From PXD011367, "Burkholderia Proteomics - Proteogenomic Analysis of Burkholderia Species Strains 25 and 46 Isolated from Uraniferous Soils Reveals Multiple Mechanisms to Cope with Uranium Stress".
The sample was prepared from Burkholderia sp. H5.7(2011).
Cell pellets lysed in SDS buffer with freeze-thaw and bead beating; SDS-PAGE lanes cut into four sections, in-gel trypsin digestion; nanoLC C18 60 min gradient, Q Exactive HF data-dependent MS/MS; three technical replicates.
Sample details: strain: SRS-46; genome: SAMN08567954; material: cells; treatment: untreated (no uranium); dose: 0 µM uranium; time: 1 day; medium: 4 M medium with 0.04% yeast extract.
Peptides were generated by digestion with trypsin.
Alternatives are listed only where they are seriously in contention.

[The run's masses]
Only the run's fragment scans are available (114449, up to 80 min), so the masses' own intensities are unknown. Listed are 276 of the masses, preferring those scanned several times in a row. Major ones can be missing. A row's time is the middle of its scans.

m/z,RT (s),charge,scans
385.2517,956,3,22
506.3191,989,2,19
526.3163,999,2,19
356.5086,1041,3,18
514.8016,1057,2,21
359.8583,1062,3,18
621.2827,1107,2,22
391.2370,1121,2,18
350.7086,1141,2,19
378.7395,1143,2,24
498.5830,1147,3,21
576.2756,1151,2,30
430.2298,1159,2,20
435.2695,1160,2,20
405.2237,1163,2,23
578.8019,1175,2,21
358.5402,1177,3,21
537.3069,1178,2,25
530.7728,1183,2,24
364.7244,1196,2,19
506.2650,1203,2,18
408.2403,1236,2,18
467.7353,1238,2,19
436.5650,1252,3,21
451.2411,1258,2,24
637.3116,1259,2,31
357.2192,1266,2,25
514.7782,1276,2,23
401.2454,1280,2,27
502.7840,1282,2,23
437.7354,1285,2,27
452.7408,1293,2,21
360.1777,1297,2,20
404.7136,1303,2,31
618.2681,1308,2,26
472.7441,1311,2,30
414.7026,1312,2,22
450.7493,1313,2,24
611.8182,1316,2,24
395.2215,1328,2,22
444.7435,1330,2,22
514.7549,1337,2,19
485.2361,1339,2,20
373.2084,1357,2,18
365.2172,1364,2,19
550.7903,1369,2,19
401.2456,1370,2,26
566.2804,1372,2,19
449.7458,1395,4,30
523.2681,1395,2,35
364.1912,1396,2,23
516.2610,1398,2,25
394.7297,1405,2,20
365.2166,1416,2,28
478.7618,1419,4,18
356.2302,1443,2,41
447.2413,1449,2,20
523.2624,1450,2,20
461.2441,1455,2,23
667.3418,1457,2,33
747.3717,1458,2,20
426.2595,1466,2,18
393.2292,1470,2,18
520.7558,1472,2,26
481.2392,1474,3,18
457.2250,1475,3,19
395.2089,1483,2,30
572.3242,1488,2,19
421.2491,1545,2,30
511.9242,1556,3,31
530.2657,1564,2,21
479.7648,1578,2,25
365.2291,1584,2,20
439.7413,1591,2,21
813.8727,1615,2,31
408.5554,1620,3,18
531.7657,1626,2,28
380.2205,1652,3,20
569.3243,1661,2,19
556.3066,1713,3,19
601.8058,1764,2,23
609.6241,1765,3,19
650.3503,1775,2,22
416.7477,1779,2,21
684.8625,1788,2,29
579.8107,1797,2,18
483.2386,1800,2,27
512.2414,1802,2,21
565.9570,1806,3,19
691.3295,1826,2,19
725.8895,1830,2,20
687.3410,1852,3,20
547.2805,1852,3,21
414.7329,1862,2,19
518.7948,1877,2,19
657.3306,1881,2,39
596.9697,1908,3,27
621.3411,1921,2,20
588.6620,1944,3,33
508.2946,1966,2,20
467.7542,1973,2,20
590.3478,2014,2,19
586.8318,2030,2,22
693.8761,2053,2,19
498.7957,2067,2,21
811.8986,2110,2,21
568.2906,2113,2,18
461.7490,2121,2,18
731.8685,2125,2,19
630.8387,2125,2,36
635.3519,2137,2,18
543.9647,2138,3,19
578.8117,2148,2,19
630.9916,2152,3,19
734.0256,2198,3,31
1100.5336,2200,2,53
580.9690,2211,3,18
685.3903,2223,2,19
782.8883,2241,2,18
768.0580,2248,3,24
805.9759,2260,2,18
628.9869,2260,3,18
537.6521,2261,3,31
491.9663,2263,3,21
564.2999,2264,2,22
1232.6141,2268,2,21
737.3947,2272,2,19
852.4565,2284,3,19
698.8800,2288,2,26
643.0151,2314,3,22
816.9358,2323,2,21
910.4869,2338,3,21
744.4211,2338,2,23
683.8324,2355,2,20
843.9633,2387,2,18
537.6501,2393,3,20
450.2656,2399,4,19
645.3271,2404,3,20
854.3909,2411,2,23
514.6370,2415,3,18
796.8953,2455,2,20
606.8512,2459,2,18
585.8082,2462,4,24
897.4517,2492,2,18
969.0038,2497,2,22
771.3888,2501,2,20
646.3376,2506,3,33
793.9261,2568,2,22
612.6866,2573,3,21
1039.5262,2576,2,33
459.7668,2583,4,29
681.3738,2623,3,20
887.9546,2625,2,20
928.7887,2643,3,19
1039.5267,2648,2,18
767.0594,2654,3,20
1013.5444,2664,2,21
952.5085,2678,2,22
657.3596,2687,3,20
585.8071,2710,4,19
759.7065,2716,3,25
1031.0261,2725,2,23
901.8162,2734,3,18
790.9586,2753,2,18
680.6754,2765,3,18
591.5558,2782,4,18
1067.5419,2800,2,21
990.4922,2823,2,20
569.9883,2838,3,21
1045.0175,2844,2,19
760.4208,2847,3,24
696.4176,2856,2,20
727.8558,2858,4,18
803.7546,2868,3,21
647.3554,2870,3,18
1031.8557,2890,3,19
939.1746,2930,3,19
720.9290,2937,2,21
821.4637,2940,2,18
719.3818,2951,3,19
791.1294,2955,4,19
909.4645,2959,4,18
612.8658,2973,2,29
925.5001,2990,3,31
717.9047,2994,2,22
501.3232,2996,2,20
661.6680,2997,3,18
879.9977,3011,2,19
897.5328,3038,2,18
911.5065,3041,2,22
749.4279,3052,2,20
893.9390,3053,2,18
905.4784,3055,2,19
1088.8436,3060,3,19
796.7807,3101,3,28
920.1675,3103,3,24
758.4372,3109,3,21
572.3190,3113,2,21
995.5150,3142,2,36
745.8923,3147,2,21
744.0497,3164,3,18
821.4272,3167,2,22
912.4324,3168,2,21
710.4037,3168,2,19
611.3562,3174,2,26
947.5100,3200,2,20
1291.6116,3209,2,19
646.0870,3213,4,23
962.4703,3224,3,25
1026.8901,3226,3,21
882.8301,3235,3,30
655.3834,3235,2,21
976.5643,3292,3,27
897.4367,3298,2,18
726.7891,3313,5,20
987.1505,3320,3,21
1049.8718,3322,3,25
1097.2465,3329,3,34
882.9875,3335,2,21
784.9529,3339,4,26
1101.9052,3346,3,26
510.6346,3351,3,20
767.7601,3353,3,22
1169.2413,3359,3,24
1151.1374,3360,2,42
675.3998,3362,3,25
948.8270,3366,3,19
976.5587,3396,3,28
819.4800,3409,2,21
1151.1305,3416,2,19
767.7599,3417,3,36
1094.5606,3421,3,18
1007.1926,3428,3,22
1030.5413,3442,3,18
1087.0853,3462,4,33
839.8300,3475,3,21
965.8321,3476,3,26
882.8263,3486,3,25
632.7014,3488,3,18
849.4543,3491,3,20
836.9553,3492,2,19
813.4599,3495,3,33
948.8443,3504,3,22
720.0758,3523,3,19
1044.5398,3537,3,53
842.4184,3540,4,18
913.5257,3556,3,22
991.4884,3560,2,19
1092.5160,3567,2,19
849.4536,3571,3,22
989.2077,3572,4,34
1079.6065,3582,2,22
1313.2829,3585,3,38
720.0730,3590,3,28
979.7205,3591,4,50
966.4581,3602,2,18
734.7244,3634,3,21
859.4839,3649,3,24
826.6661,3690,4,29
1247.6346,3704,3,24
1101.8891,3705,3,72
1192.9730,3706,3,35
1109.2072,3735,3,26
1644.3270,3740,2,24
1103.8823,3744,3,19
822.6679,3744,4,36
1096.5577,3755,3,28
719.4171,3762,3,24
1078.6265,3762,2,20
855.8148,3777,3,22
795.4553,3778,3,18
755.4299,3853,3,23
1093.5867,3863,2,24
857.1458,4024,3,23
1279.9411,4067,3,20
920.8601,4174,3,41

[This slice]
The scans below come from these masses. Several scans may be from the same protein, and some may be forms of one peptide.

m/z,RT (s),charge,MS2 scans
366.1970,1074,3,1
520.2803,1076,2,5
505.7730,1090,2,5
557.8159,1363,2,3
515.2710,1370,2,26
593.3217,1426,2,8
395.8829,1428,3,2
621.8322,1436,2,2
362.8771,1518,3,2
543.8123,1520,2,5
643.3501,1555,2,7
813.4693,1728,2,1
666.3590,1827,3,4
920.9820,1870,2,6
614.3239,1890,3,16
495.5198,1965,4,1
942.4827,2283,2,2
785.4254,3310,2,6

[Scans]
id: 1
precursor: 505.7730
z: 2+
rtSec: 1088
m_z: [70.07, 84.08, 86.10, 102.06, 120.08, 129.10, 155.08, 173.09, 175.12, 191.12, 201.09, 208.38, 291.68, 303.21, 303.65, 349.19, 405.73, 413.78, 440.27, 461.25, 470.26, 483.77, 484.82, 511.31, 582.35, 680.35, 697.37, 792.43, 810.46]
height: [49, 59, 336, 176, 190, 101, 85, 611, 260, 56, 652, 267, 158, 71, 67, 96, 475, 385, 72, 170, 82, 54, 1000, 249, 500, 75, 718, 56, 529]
Proposed peptide: AELDAAHKR (0.99)
Protein: ATP synthase subunit b (atpF, A0A119HCR3, Burkholderia ubonensis)
Peak assignments:
175.12  y1
303.21  y2
440.27  y3
511.31  y4
582.35  y5
291.68  y5++
697.37  y6
349.19  y6++
810.46  y7
405.73  y7++
470.26  y8++
201.09  b2
680.35  y6-NH3
461.25  y8-H2O++
173.09  a2
84.08  imm. K-NH3
86.10  imm. L/I
102.06  imm. E

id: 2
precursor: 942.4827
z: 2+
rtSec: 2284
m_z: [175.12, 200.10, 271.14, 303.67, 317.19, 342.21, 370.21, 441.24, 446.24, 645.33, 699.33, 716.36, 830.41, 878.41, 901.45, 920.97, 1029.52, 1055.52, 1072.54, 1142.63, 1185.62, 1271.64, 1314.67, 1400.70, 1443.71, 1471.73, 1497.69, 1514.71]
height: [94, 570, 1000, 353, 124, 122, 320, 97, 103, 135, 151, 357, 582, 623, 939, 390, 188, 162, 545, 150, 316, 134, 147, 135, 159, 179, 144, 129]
Proposed peptide: AQAVAEEIK[Carbamyl]ANAQAEAAR (0.90)
Protein: ATP synthase subunit b (atpF, A0A119HCR3, Burkholderia ubonensis)
Peak assignments:
175.12  y1
317.19  y3
446.24  y4
645.33  y6
716.36  y7
830.41  y8
901.45  y9
1072.54  y10
1185.62  y11
1314.67  y12
1443.71  y13
200.10  b2
271.14  b3
370.21  b4
441.24  b5
699.33  b7
1055.52  y10-NH3
342.21  a4

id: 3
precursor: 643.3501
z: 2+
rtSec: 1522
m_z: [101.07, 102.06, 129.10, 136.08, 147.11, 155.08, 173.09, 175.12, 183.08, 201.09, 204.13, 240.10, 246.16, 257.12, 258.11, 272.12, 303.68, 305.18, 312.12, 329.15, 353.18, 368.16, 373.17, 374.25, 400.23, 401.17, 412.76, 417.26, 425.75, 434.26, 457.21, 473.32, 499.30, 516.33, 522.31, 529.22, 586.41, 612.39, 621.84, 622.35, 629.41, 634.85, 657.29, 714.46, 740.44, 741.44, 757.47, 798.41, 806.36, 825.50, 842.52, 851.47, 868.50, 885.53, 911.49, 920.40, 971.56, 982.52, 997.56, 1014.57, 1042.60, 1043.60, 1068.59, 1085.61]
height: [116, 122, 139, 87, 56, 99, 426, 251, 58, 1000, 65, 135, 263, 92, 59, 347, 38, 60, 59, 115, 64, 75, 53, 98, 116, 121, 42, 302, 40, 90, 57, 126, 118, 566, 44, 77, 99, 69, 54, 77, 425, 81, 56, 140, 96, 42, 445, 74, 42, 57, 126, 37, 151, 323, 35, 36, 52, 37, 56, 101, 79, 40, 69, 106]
Proposed peptide: AEAEQQIVK[Carbamyl]AR (0.90)
Protein: ATP synthase subunit b (atpF, A0A119HCR3, Burkholderia ubonensis)
Peak assignments:
175.12  y1
246.16  y2
417.26  y3
516.33  y4
629.41  y5
757.47  y6
885.53  y7
1014.57  y8
1085.61  y9
201.09  b2
272.12  b3
401.17  b4
529.22  b5
657.29  b6
400.23  y3-NH3
499.30  y4-NH3
612.39  y5-NH3
740.44  y6-NH3
868.50  y7-NH3
1068.59  y9-NH3
183.08  b2-H2O
173.09  a2
373.17  a4
240.10  internal-EQ-H2O
257.12  internal-QQ
258.11  internal-EQ
329.15  internal-AEQ
457.21  internal-AEQQ
101.07  imm. Q
102.06  imm. E

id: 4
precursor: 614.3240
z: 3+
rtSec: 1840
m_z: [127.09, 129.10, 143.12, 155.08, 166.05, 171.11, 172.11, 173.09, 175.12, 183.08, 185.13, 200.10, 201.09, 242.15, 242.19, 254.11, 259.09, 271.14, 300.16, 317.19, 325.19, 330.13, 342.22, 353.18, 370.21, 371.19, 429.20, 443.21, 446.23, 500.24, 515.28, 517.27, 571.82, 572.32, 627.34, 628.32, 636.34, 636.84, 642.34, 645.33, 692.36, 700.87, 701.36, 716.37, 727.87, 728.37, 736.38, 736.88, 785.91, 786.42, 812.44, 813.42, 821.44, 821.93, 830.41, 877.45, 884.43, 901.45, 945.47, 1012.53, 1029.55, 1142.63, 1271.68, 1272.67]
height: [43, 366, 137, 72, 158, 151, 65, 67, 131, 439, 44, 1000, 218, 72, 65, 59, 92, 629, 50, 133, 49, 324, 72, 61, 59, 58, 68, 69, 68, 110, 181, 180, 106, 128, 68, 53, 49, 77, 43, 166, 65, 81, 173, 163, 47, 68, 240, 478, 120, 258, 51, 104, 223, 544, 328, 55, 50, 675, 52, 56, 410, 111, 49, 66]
Compared with scan 2, the neutral mass is about 43.00 Da lighter. The peaks in common include that scan's b4, y1, y3, y4, y6, y7, y8 and y9. Moved by the same mass: scan 2's y10 to 1029.55, y11 to 1142.63, y12 to 1271.68.
Proposed peptide: AQAVAEEIKANAQAEAAR (0.99)
Protein: ATP synthase subunit b (atpF, A0A119HCR3, Burkholderia ubonensis)
Peak assignments:
175.12  y1
317.19  y3
446.23  y4
517.27  y5
645.33  y6
716.37  y7
830.41  y8
901.45  y9
1029.55  y10
515.28  y10++
1142.63  y11
571.82  y11++
1271.68  y12
636.34  y12++
700.87  y13++
736.38  y14++
785.91  y15++
821.44  y16++
200.10  b2
271.14  b3
370.21  b4
884.43  y9-NH3
1012.53  y10-NH3
627.34  y12-H2O++
727.87  y14-NH3++
183.08  b2-NH3
254.11  b3-NH3
353.18  b4-NH3
172.11  a2
342.22  a4
143.12  internal-AV-CO
171.11  internal-AV
173.09  internal-AE-CO
201.09  internal-AE
242.15  internal-AVA
242.19  internal-IK
259.09  internal-EE
300.16  internal-VAE
330.13  internal-AEE
429.20  internal-VAEE
443.21  internal-AEEI
572.32  y11++ M+1
728.37  y14-NH3++ M+1
1272.67  y12 M+1

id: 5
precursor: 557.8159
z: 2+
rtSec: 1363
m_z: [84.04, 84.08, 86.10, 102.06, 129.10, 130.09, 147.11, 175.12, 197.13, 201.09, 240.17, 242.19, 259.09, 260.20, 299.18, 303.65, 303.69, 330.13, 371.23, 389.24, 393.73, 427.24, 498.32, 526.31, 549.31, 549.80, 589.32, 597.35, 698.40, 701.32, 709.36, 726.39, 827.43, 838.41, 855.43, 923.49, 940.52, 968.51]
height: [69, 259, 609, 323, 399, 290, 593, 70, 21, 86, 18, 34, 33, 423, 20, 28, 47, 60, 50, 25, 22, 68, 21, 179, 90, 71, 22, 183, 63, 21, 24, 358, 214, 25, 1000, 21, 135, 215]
Proposed peptide: RAQAVAEEIK (0.99)
Protein: ATP synthase subunit b (atpF, A0A119HCR3, Burkholderia ubonensis)
Peak assignments:
147.11  y1
260.20  y2
389.24  y3
589.32  y5
427.24  b4
526.31  b5
597.35  b6
299.18  b6++
726.39  b7
855.43  b8
968.51  b9
129.10  y1-H2O
130.09  y1-NH3
242.19  y2-H2O
371.23  y3-H2O
940.52  y9-H2O
709.36  b7-NH3
838.41  b8-NH3
698.40  a7
827.43  a8
549.31  parent-NH3++
201.09  internal-AE
259.09  internal-EE
330.13  internal-AEE
84.04  imm. E-H2O
84.08  imm. K-NH3
86.10  imm. L/I
102.06  imm. E

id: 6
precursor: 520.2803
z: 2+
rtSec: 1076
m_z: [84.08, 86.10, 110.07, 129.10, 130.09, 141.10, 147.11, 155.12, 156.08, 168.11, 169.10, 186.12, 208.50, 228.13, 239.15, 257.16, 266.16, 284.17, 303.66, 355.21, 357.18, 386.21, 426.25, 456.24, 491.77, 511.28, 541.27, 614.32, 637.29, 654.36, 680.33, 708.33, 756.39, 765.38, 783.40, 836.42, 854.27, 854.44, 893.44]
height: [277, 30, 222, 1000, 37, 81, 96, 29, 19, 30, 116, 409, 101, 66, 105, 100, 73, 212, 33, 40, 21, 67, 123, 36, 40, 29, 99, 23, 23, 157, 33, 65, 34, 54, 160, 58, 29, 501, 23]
Proposed peptide: GKAELDAAHK (0.99)
Protein: ATP synthase subunit b (atpF, A0A119HCR3, Burkholderia ubonensis)
Peak assignments:
147.11  y1
284.17  y2
355.21  y3
426.25  y4
541.27  y5
654.36  y6
783.40  y7
854.44  y8
491.77  y9++
186.12  b2
257.16  b3
386.21  b4
614.32  b6
756.39  b8
129.10  y1-H2O
130.09  y1-NH3
266.16  y2-H2O
836.42  y8-H2O
168.11  b2-H2O
169.10  b2-NH3
239.15  b3-H2O
511.28  parent-H2O++
84.08  imm. K-NH3
86.10  imm. L/I
110.07  imm. H

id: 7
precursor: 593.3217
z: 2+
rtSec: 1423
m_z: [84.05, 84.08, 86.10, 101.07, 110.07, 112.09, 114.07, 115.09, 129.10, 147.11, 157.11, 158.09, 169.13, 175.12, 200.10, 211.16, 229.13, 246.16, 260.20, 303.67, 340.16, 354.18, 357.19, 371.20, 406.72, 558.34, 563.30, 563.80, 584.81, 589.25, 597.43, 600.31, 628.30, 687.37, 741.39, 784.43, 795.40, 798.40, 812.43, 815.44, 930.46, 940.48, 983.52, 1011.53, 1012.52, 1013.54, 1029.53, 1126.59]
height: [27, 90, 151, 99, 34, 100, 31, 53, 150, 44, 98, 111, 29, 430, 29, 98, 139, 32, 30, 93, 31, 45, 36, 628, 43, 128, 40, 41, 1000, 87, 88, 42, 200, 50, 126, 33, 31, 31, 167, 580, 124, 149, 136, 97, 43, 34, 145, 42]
Proposed peptide: RVDQELAQAR (0.99)
Protein: ATP synthase subunit b (atpF, A0A119HCR3, Burkholderia ubonensis)
Peak assignments:
175.12  y1
246.16  y2
558.34  y5
687.37  y6
815.44  y7
930.46  y8
1029.53  y9
371.20  b3
628.30  b5
741.39  b6
812.43  b7
406.72  b7++
940.48  b8
157.11  y1-H2O
158.09  y1-NH3
229.13  y2-NH3
357.19  y3-NH3
354.18  b3-NH3
795.40  b7-NH3
600.31  a5
784.43  a7
584.81  parent-NH3++
200.10  internal-AQ
84.05  imm. E-H2O
86.10  imm. L/I
101.07  imm. Q
112.09  imm. R-NH3

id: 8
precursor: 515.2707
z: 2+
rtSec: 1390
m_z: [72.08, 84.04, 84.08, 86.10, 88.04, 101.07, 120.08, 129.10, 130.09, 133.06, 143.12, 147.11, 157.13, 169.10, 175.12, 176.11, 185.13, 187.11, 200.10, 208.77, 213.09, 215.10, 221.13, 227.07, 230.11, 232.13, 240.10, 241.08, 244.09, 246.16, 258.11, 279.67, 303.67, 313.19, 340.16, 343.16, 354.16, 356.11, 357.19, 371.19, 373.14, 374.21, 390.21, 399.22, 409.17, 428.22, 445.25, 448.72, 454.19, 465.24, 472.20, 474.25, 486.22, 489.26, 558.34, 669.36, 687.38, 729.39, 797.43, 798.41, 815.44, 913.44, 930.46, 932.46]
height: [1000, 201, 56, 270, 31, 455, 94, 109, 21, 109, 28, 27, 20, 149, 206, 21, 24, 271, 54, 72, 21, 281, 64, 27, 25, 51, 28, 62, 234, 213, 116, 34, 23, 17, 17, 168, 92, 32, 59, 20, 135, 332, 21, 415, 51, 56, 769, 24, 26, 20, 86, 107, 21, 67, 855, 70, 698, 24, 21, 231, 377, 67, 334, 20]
Compared with scan 7, this peptide measures about 156.10 Da lighter. The peaks in common include scan 7's y1, y2, y5, y6, y7 and y8. Moved by the same mass: scan 7's b3 to 215.10 (b2 here), b5 to 472.20 (b4 here).
Proposed peptide: VDQELAQAR (0.99)
Protein: ATP synthase subunit b (atpF, A0A119HCR3, Burkholderia ubonensis)
Peak assignments:
175.12  y1
246.16  y2
374.21  y3
445.25  y4
558.34  y5
279.67  y5++
687.38  y6
815.44  y7
930.46  y8
215.10  b2
343.16  b3
472.20  b4
357.19  y3-NH3
428.22  y4-NH3
669.36  y6-H2O
797.43  y7-H2O
798.41  y7-NH3
399.22  y7-H2O++
913.44  y8-NH3
454.19  b4-H2O
187.11  a2
157.13  internal-LA-CO
185.13  internal-LA
200.10  internal-AQ
230.11  internal-QE-CO
240.10  internal-QE-H2O
244.09  internal-DQ
258.11  internal-QE
313.19  internal-LAQ
371.19  internal-QEL
373.14  internal-DQE
486.22  internal-DQEL
72.08  imm. V
84.04  imm. E-H2O
86.10  imm. L/I
88.04  imm. D
101.07  imm. Q

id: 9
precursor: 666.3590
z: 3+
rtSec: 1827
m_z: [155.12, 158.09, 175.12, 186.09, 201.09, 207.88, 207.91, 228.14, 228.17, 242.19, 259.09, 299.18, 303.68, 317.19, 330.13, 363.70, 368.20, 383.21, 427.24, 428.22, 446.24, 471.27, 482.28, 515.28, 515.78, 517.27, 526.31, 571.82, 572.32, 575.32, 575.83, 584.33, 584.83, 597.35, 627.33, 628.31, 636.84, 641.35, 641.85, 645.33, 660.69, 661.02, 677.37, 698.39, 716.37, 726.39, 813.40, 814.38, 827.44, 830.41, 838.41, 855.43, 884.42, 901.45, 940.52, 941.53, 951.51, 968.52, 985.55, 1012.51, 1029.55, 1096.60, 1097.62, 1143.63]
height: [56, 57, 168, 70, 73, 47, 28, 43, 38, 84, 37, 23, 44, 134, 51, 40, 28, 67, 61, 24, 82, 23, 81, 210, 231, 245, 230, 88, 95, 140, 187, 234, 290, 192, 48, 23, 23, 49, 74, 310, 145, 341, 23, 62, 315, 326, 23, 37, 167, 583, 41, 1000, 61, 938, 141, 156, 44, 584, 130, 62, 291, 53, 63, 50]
Against scan 4, this peptide measures about 156.11 Da heavier. Shared peaks include scan 4's y5, y6, y7, y8, y9, y10, y10++ and y11++. Shifted by that mass: scan 4's b3 to 427.24 (b4 here), b4 to 526.31 (b5 here).
Proposed peptide: RAQAVAEEIKANAQAEAAR (0.99)
Protein: ATP synthase subunit b (atpF, A0A119HCR3, Burkholderia ubonensis)
Peak assignments:
175.12  y1
317.19  y3
446.24  y4
517.27  y5
645.33  y6
716.37  y7
830.41  y8
901.45  y9
1029.55  y10
515.28  y10++
571.82  y11++
427.24  b4
526.31  b5
597.35  b6
299.18  b6++
726.39  b7
363.70  b7++
855.43  b8
428.22  b8++
968.52  b9
1096.60  b10
584.33  b11++
641.35  b12++
158.09  y1-NH3
884.42  y9-NH3
1012.51  y10-NH3
838.41  b8-NH3
575.32  b11-H2O++
698.39  a7
827.44  a8
660.69  parent-NH3+++
186.09  internal-AN
201.09  internal-AE
242.19  internal-IK
259.09  internal-EE
330.13  internal-AEE
515.78  y10++ M+1
572.32  y11++ M+1
575.83  b11-H2O++ M+1
584.83  b11++ M+1
641.85  b12++ M+1
1097.62  b10 M+1

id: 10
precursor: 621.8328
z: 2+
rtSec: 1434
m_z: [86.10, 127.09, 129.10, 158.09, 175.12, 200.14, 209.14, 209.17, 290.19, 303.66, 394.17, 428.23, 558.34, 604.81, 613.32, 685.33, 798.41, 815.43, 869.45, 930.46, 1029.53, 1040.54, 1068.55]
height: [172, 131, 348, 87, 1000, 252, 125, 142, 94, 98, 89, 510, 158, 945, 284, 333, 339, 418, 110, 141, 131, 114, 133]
Compared with scan 7, the neutral mass is about 57.02 Da heavier. Recurring here: scan 7's y1, y5, y7, y8 and y9. Shifted by that mass: that scan's b3 to 428.23, b5 to 685.33, b6 to 798.41, b7 to 869.45.
Proposed peptide: [Carbamidomethyl]-RVDQELAQAR (0.85); something else (0.15)
Protein: ATP synthase subunit b (atpF, A0A119HCR3, Burkholderia ubonensis)
Peak assignments:
175.12  y1
558.34  y5
815.43  y7
930.46  y8
1029.53  y9
428.23  b3
685.33  b5
798.41  b6
869.45  b7
1068.55  b9
158.09  y1-NH3
1040.54  a9
613.32  parent-NH3++
86.10  imm. L/I

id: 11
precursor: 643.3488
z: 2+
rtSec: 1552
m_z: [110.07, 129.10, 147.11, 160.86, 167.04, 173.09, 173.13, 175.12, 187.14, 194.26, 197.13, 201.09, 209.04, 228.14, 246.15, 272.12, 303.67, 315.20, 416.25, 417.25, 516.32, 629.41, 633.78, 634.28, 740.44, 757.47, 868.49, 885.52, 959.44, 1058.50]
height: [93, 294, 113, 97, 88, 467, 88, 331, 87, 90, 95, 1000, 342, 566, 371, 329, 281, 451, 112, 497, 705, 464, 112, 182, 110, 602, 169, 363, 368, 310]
Same precursor as scan 3 and at about the same time. Recurring here: that scan's b3, y1, y2, y3, y4, y5, y6 and y7.
Proposed peptide: AEAEQQIVK[Carbamyl]AR (0.90)
Protein: ATP synthase subunit b (atpF, A0A119HCR3, Burkholderia ubonensis)
Peak assignments:
175.12  y1
246.15  y2
417.25  y3
516.32  y4
629.41  y5
315.20  y5++
757.47  y6
885.52  y7
201.09  b2
272.12  b3
740.44  y6-NH3
868.49  y7-NH3
173.09  a2

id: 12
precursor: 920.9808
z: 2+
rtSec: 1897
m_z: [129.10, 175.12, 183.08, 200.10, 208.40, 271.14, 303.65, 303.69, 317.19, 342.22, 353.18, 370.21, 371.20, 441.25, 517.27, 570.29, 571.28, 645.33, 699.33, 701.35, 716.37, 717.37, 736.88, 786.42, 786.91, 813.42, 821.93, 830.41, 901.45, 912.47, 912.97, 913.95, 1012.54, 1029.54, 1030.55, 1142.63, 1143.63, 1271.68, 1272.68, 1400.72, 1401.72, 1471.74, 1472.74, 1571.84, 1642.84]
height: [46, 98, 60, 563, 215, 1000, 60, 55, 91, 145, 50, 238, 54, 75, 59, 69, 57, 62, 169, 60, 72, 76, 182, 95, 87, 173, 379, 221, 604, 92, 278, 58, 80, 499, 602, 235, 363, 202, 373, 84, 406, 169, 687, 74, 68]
Same neutral mass as scan 4, at another charge. Recurring here: that scan's y5, y6, y7, y8, y9, y10, y11 and y12.
Proposed peptide: AQAVAEEIKANAQAEAAR (0.99)
Protein: ATP synthase subunit b (atpF, A0A119HCR3, Burkholderia ubonensis)
Peak assignments:
175.12  y1
317.19  y3
517.27  y5
645.33  y6
716.37  y7
830.41  y8
901.45  y9
1029.54  y10
1142.63  y11
1271.68  y12
1400.72  y13
1471.74  y14
200.10  b2
271.14  b3
370.21  b4
441.25  b5
570.29  b6
699.33  b7
1012.54  y10-NH3
183.08  b2-NH3
353.18  b4-NH3
342.22  a4
912.47  parent-NH3++
1030.55  y10 M+1

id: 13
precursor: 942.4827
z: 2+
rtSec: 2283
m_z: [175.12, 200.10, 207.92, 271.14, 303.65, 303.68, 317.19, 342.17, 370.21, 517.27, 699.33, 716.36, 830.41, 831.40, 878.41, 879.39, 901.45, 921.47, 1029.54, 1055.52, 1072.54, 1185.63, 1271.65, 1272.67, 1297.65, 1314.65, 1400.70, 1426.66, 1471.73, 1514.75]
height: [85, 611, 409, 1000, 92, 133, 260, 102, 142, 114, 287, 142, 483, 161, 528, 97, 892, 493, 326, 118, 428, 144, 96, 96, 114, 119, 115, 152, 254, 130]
Same precursor as scan 2 and at about the same time. The peaks in common include scan 2's y1, y3, y7, y8, y9, y10, y11 and y12.
Proposed peptide: AQAVAEEIK[Carbamyl]ANAQAEAAR (0.90)
Protein: ATP synthase subunit b (atpF, A0A119HCR3, Burkholderia ubonensis)
Peak assignments:
175.12  y1
317.19  y3
517.27  y5
716.36  y7
830.41  y8
901.45  y9
1072.54  y10
1185.63  y11
1314.65  y12
1514.75  y14
200.10  b2
271.14  b3
370.21  b4
699.33  b7
1055.52  y10-NH3
1297.65  y12-NH3

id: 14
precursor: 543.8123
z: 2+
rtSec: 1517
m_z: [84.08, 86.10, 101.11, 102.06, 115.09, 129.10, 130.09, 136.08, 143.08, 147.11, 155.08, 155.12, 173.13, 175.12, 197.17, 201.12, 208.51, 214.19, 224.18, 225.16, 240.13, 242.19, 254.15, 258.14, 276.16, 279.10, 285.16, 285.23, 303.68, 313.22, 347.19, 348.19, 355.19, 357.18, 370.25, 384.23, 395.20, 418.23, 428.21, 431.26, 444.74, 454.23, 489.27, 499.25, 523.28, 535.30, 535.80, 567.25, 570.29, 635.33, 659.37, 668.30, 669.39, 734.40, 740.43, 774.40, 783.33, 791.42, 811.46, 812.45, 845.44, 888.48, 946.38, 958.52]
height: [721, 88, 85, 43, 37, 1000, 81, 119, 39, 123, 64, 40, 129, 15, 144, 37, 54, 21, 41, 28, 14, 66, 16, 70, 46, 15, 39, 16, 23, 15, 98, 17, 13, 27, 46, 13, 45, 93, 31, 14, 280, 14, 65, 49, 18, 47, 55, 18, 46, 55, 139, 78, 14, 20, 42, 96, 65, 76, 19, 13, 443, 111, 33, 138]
Proposed peptide: KIADGLAAAEK (0.99)
Protein: ATP synthase subunit b (atpF, A0A119HCR3, Burkholderia ubonensis)
Peak assignments:
147.11  y1
276.16  y2
347.19  y3
418.23  y4
489.27  y5
659.37  y7
774.40  y8
845.44  y9
958.52  y10
242.19  b2
313.22  b3
669.39  b7
740.43  b8
811.46  b9
129.10  y1-H2O
130.09  y1-NH3
258.14  y2-H2O
224.18  b2-H2O
225.16  b2-NH3
101.11  a1
214.19  a2
285.23  a3
535.30  parent-NH3++
84.08  imm. K-NH3
86.10  imm. L/I
102.06  imm. E
535.80  parent-NH3++ M+1

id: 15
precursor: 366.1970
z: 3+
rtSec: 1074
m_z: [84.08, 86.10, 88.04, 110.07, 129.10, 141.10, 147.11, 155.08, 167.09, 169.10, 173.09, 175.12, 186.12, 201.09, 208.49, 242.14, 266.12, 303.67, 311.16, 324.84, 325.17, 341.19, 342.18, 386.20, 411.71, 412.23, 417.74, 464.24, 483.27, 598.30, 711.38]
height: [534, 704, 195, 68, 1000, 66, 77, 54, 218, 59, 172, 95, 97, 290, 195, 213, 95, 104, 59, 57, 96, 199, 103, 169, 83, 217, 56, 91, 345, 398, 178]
Compared with scan 6, this peptide measures about 57.02 Da heavier. Recurring here: that scan's b2, b4 and y1. Moved by the same mass: scan 6's y2 to 341.19, y3 to 412.23, y4 to 483.27, y5 to 598.30, y6 to 711.38.
Proposed peptide: GKAELDAAH[Carbamidomethyl]K (0.90)
Protein: ATP synthase subunit b (atpF, A0A119HCR3, Burkholderia ubonensis)
Peak assignments:
147.11  y1
341.19  y2
412.23  y3
483.27  y4
242.14  y4++
598.30  y5
711.38  y6
186.12  b2
386.20  b4
129.10  y1-H2O
411.71  y7-H2O++
169.10  b2-NH3
173.09  internal-AE-CO
201.09  internal-AE
266.12  internal-AH[Carbamidomethyl]
84.08  imm. K-NH3
86.10  imm. L/I
88.04  imm. D
110.07  imm. H

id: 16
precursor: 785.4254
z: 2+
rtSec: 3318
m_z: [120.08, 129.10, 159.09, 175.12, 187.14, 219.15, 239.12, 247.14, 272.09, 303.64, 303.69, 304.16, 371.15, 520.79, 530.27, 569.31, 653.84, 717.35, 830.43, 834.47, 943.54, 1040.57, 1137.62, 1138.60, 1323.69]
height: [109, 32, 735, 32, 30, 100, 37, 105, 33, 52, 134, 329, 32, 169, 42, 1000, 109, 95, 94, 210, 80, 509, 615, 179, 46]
Proposed peptide: FVWPPLINALDER (0.99)
Protein: ATP synthase subunit b (atpF, A0A119HCR3, Burkholderia ubonensis)
Peak assignments:
175.12  y1
304.16  y2
717.35  y6
830.43  y7
1040.57  y9
520.79  y9++
1137.62  y10
569.31  y10++
1323.69  y11
247.14  b2
530.27  b4
653.84  y11-NH3++
219.15  a2
120.08  imm. F
159.09  imm. W

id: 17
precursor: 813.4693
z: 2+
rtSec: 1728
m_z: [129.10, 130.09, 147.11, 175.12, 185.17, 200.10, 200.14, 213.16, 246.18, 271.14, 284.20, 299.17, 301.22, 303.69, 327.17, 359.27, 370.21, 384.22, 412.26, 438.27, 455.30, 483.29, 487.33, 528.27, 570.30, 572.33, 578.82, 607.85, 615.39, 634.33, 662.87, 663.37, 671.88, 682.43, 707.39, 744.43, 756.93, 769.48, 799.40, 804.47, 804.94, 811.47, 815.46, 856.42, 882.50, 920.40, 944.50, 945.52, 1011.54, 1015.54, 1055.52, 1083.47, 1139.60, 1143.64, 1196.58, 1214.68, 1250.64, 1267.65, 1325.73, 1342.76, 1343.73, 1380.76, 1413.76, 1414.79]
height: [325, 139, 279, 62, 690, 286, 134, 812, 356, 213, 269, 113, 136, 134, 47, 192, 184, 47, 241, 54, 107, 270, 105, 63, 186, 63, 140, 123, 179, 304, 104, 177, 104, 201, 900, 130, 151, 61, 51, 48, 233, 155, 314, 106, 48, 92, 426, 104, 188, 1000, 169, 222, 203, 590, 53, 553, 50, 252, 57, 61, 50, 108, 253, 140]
Proposed peptide: IVAQAKAEAEQQIVK (0.99)
Protein: ATP synthase subunit b (atpF, A0A119HCR3, Burkholderia ubonensis)
Peak assignments:
147.11  y1
246.18  y2
359.27  y3
487.33  y4
615.39  y5
744.43  y6
815.46  y7
944.50  y8
1015.54  y9
1143.64  y10
572.33  y10++
1214.68  y11
607.85  y11++
1342.76  y12
671.88  y12++
1413.76  y13
707.39  y13++
756.93  y14++
213.16  b2
284.20  b3
412.26  b4
483.29  b5
682.43  b7
811.47  b8
882.50  b9
1011.54  b10
1139.60  b11
570.30  b11++
1267.65  b12
634.33  b12++
1380.76  b13
129.10  y1-H2O
130.09  y1-NH3
1325.73  y12-NH3
662.87  y12-H2O++
663.37  y12-NH3++
1250.64  b12-NH3
185.17  a2
455.30  a5
804.47  parent-H2O++
804.94  parent-NH3++
200.10  internal-AQ
200.14  internal-AK
271.14  internal-AQA
299.17  internal-VAQ
370.21  internal-QQI

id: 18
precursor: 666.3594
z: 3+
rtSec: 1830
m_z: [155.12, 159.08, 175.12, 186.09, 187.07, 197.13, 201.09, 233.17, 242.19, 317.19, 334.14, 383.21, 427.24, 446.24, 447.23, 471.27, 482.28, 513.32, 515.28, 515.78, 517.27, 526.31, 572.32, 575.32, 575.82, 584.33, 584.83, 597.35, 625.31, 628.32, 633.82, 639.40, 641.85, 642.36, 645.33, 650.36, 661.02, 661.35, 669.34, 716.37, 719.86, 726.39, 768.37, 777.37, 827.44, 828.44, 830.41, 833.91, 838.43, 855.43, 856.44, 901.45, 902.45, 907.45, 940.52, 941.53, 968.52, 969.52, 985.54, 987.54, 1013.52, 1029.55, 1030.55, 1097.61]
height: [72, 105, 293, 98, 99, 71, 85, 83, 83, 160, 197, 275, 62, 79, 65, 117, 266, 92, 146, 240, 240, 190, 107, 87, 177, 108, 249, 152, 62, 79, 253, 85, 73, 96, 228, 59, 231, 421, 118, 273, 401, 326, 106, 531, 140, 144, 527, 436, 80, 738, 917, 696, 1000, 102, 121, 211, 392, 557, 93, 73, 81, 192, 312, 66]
Same precursor as scan 9 and at about the same time. The peaks in common include that scan's y4, y5, y6, y7, y8, y9, y10 and y10++.
Proposed peptide: RAQAVAEEIKANAQAEAAR (0.99)
Protein: ATP synthase subunit b (atpF, A0A119HCR3, Burkholderia ubonensis)
Peak assignments:
175.12  y1
317.19  y3
446.24  y4
517.27  y5
645.33  y6
716.37  y7
830.41  y8
901.45  y9
1029.55  y10
515.28  y10++
427.24  b4
526.31  b5
597.35  b6
726.39  b7
855.43  b8
968.52  b9
584.33  b11++
575.32  b11-H2O++
827.44  a8
940.52  a9
828.44  a8 M+1

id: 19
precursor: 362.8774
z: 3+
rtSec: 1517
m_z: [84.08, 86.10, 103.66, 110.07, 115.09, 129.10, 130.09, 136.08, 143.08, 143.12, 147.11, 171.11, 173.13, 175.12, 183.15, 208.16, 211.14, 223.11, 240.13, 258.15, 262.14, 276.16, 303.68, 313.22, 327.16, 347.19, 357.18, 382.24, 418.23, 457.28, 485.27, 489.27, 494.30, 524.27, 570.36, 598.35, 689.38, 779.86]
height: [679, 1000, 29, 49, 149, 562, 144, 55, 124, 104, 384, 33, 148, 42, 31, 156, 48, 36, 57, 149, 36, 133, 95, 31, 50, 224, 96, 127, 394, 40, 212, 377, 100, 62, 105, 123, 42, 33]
Same neutral mass as scan 14, at another charge and at about the same time. Recurring here: scan 14's b3, y1, y2, y3, y4 and y5.
Proposed peptide: KIADGLAAAEK (0.99)
Protein: ATP synthase subunit b (atpF, A0A119HCR3, Burkholderia ubonensis)
Peak assignments:
147.11  y1
276.16  y2
347.19  y3
418.23  y4
489.27  y5
313.22  b3
485.27  b5
129.10  y1-H2O
130.09  y1-NH3
258.15  y2-H2O
457.28  a5
115.09  internal-AA-CO
143.08  internal-AA
143.12  internal-GL-CO
171.11  internal-GL
357.18  internal-IADG
84.08  imm. K-NH3
86.10  imm. L/I

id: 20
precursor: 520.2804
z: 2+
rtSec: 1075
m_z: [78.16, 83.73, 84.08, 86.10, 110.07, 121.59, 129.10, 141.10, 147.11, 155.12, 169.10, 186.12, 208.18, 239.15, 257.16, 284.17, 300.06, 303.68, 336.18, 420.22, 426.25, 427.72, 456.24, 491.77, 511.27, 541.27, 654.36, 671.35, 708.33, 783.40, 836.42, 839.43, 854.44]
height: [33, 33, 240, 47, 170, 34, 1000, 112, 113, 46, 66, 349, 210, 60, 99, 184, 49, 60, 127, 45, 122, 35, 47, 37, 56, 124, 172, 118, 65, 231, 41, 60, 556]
Same precursor as scan 6 and at about the same time. The peaks in common include that scan's y1, y2, y4, y5, y6, y7, y8 and y9++.
Proposed peptide: GKAELDAAHK (0.99)
Protein: ATP synthase subunit b (atpF, A0A119HCR3, Burkholderia ubonensis)
Peak assignments:
147.11  y1
284.17  y2
426.25  y4
541.27  y5
654.36  y6
783.40  y7
854.44  y8
427.72  y8++
491.77  y9++
186.12  b2
257.16  b3
129.10  y1-H2O
836.42  y8-H2O
169.10  b2-NH3
239.15  b3-H2O
511.27  parent-H2O++
84.08  imm. K-NH3
86.10  imm. L/I
110.07  imm. H

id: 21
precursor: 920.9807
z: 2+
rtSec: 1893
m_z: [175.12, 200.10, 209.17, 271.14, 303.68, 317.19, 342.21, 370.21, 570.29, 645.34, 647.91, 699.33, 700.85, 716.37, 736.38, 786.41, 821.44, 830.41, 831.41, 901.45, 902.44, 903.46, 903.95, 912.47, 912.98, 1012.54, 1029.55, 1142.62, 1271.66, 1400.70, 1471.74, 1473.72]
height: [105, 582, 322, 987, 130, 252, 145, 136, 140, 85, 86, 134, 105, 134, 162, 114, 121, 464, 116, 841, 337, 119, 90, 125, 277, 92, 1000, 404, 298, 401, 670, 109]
Same precursor as scan 12 and at about the same time. Shared peaks include scan 12's y7, y8, y9, y10, y11, y12, y13 and y14.
Proposed peptide: AQAVAEEIKANAQAEAAR (0.99)
Protein: ATP synthase subunit b (atpF, A0A119HCR3, Burkholderia ubonensis)
Peak assignments:
175.12  y1
317.19  y3
645.34  y6
716.37  y7
830.41  y8
901.45  y9
1029.55  y10
1142.62  y11
1271.66  y12
1400.70  y13
700.85  y13++
1471.74  y14
736.38  y14++
821.44  y16++
200.10  b2
271.14  b3
370.21  b4
570.29  b6
699.33  b7
342.21  a4
912.47  parent-NH3++

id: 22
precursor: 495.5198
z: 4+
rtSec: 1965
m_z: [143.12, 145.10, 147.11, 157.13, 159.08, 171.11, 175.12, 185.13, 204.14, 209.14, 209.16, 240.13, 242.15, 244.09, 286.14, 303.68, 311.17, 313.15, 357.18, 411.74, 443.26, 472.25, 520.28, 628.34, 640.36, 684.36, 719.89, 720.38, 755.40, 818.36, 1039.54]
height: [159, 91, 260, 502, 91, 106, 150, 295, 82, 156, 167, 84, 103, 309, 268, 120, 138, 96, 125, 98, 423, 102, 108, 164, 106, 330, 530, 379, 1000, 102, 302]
Proposed peptide: IADGLAAAEKGKAELDAAHK (0.90)
Protein: ATP synthase subunit b (atpF, A0A119HCR3, Burkholderia ubonensis)
Peak assignments:
147.11  y1
1039.54  y10
520.28  y10++
684.36  y13++
755.40  y15++
185.13  b2
357.18  b4
719.89  b15++
157.13  a2
143.12  internal-GL-CO
171.11  internal-GL
242.15  internal-GLA
244.09  internal-ADG
286.14  internal-DGL
443.26  internal-EKGK

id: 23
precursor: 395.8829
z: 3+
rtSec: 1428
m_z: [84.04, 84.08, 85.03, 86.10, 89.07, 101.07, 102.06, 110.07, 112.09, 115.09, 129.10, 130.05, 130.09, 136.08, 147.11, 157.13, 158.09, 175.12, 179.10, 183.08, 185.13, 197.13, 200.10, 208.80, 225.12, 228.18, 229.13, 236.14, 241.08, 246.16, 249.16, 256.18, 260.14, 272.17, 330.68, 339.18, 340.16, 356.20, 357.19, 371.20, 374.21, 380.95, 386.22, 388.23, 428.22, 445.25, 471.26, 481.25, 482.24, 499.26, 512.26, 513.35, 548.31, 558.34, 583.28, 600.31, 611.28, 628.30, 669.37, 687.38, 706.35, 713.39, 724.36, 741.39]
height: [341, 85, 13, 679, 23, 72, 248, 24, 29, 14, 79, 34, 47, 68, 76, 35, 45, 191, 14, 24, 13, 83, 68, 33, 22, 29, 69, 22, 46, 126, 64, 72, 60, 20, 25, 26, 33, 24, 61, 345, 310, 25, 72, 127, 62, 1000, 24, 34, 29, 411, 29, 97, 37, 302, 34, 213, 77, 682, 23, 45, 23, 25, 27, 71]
Same neutral mass as scan 7, in a different charge state and at about the same time. Shared peaks include that scan's b3, b5, b6, y1, y2, y5 and y6.
Proposed peptide: RVDQELAQAR (0.99)
Protein: ATP synthase subunit b (atpF, A0A119HCR3, Burkholderia ubonensis)
Peak assignments:
175.12  y1
246.16  y2
374.21  y3
445.25  y4
558.34  y5
687.38  y6
256.18  b2
371.20  b3
499.26  b4
628.30  b5
741.39  b6
158.09  y1-NH3
229.13  y2-NH3
356.20  y3-H2O
357.19  y3-NH3
179.10  y3-NH3++
428.22  y4-NH3
669.37  y6-H2O
481.25  b4-H2O
482.24  b4-NH3
611.28  b5-NH3
724.36  b6-NH3
228.18  a2
471.26  a4
600.31  a5
713.39  a6
157.13  internal-LA-CO
185.13  internal-LA
200.10  internal-AQ
84.04  imm. E-H2O
86.10  imm. L/I
101.07  imm. Q
102.06  imm. E
112.09  imm. R-NH3

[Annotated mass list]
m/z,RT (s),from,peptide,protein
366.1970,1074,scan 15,GKAELDAAH[Carbamidomethyl]K,atpF
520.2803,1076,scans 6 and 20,GKAELDAAHK,atpF
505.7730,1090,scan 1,AELDAAHKR,atpF
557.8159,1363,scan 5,RAQAVAEEIK,atpF
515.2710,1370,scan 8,VDQELAQAR,atpF
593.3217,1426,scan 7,RVDQELAQAR,atpF
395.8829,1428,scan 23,RVDQELAQAR,atpF
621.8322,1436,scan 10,[Carbamidomethyl]-RVDQELAQAR,atpF
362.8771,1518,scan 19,KIADGLAAAEK,atpF
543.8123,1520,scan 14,KIADGLAAAEK,atpF
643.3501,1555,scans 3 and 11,AEAEQQIVK[Carbamyl]AR,atpF
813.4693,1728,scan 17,IVAQAKAEAEQQIVK,atpF
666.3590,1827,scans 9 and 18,RAQAVAEEIKANAQAEAAR,atpF
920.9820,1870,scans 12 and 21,AQAVAEEIKANAQAEAAR,atpF
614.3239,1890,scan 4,AQAVAEEIKANAQAEAAR,atpF
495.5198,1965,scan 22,IADGLAAAEKGKAELDAAHK,atpF
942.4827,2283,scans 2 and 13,AQAVAEEIK[Carbamyl]ANAQAEAAR,atpF
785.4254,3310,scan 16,FVWPPLINALDER,atpF

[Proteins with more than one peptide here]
- Scans 1, 2, 3, 4, 5, 6, 7, 8, 9, 10, 11, 12, 13, 14, 15, 16, 17, 18, 19, 20, 21, 22 and 23: 12 peptides of ATP synthase subunit b (atpF, A0A119HCR3, Burkholderia ubonensis). These scans cover residues 24-36, 39-69 and 82-117 of its 156 residues.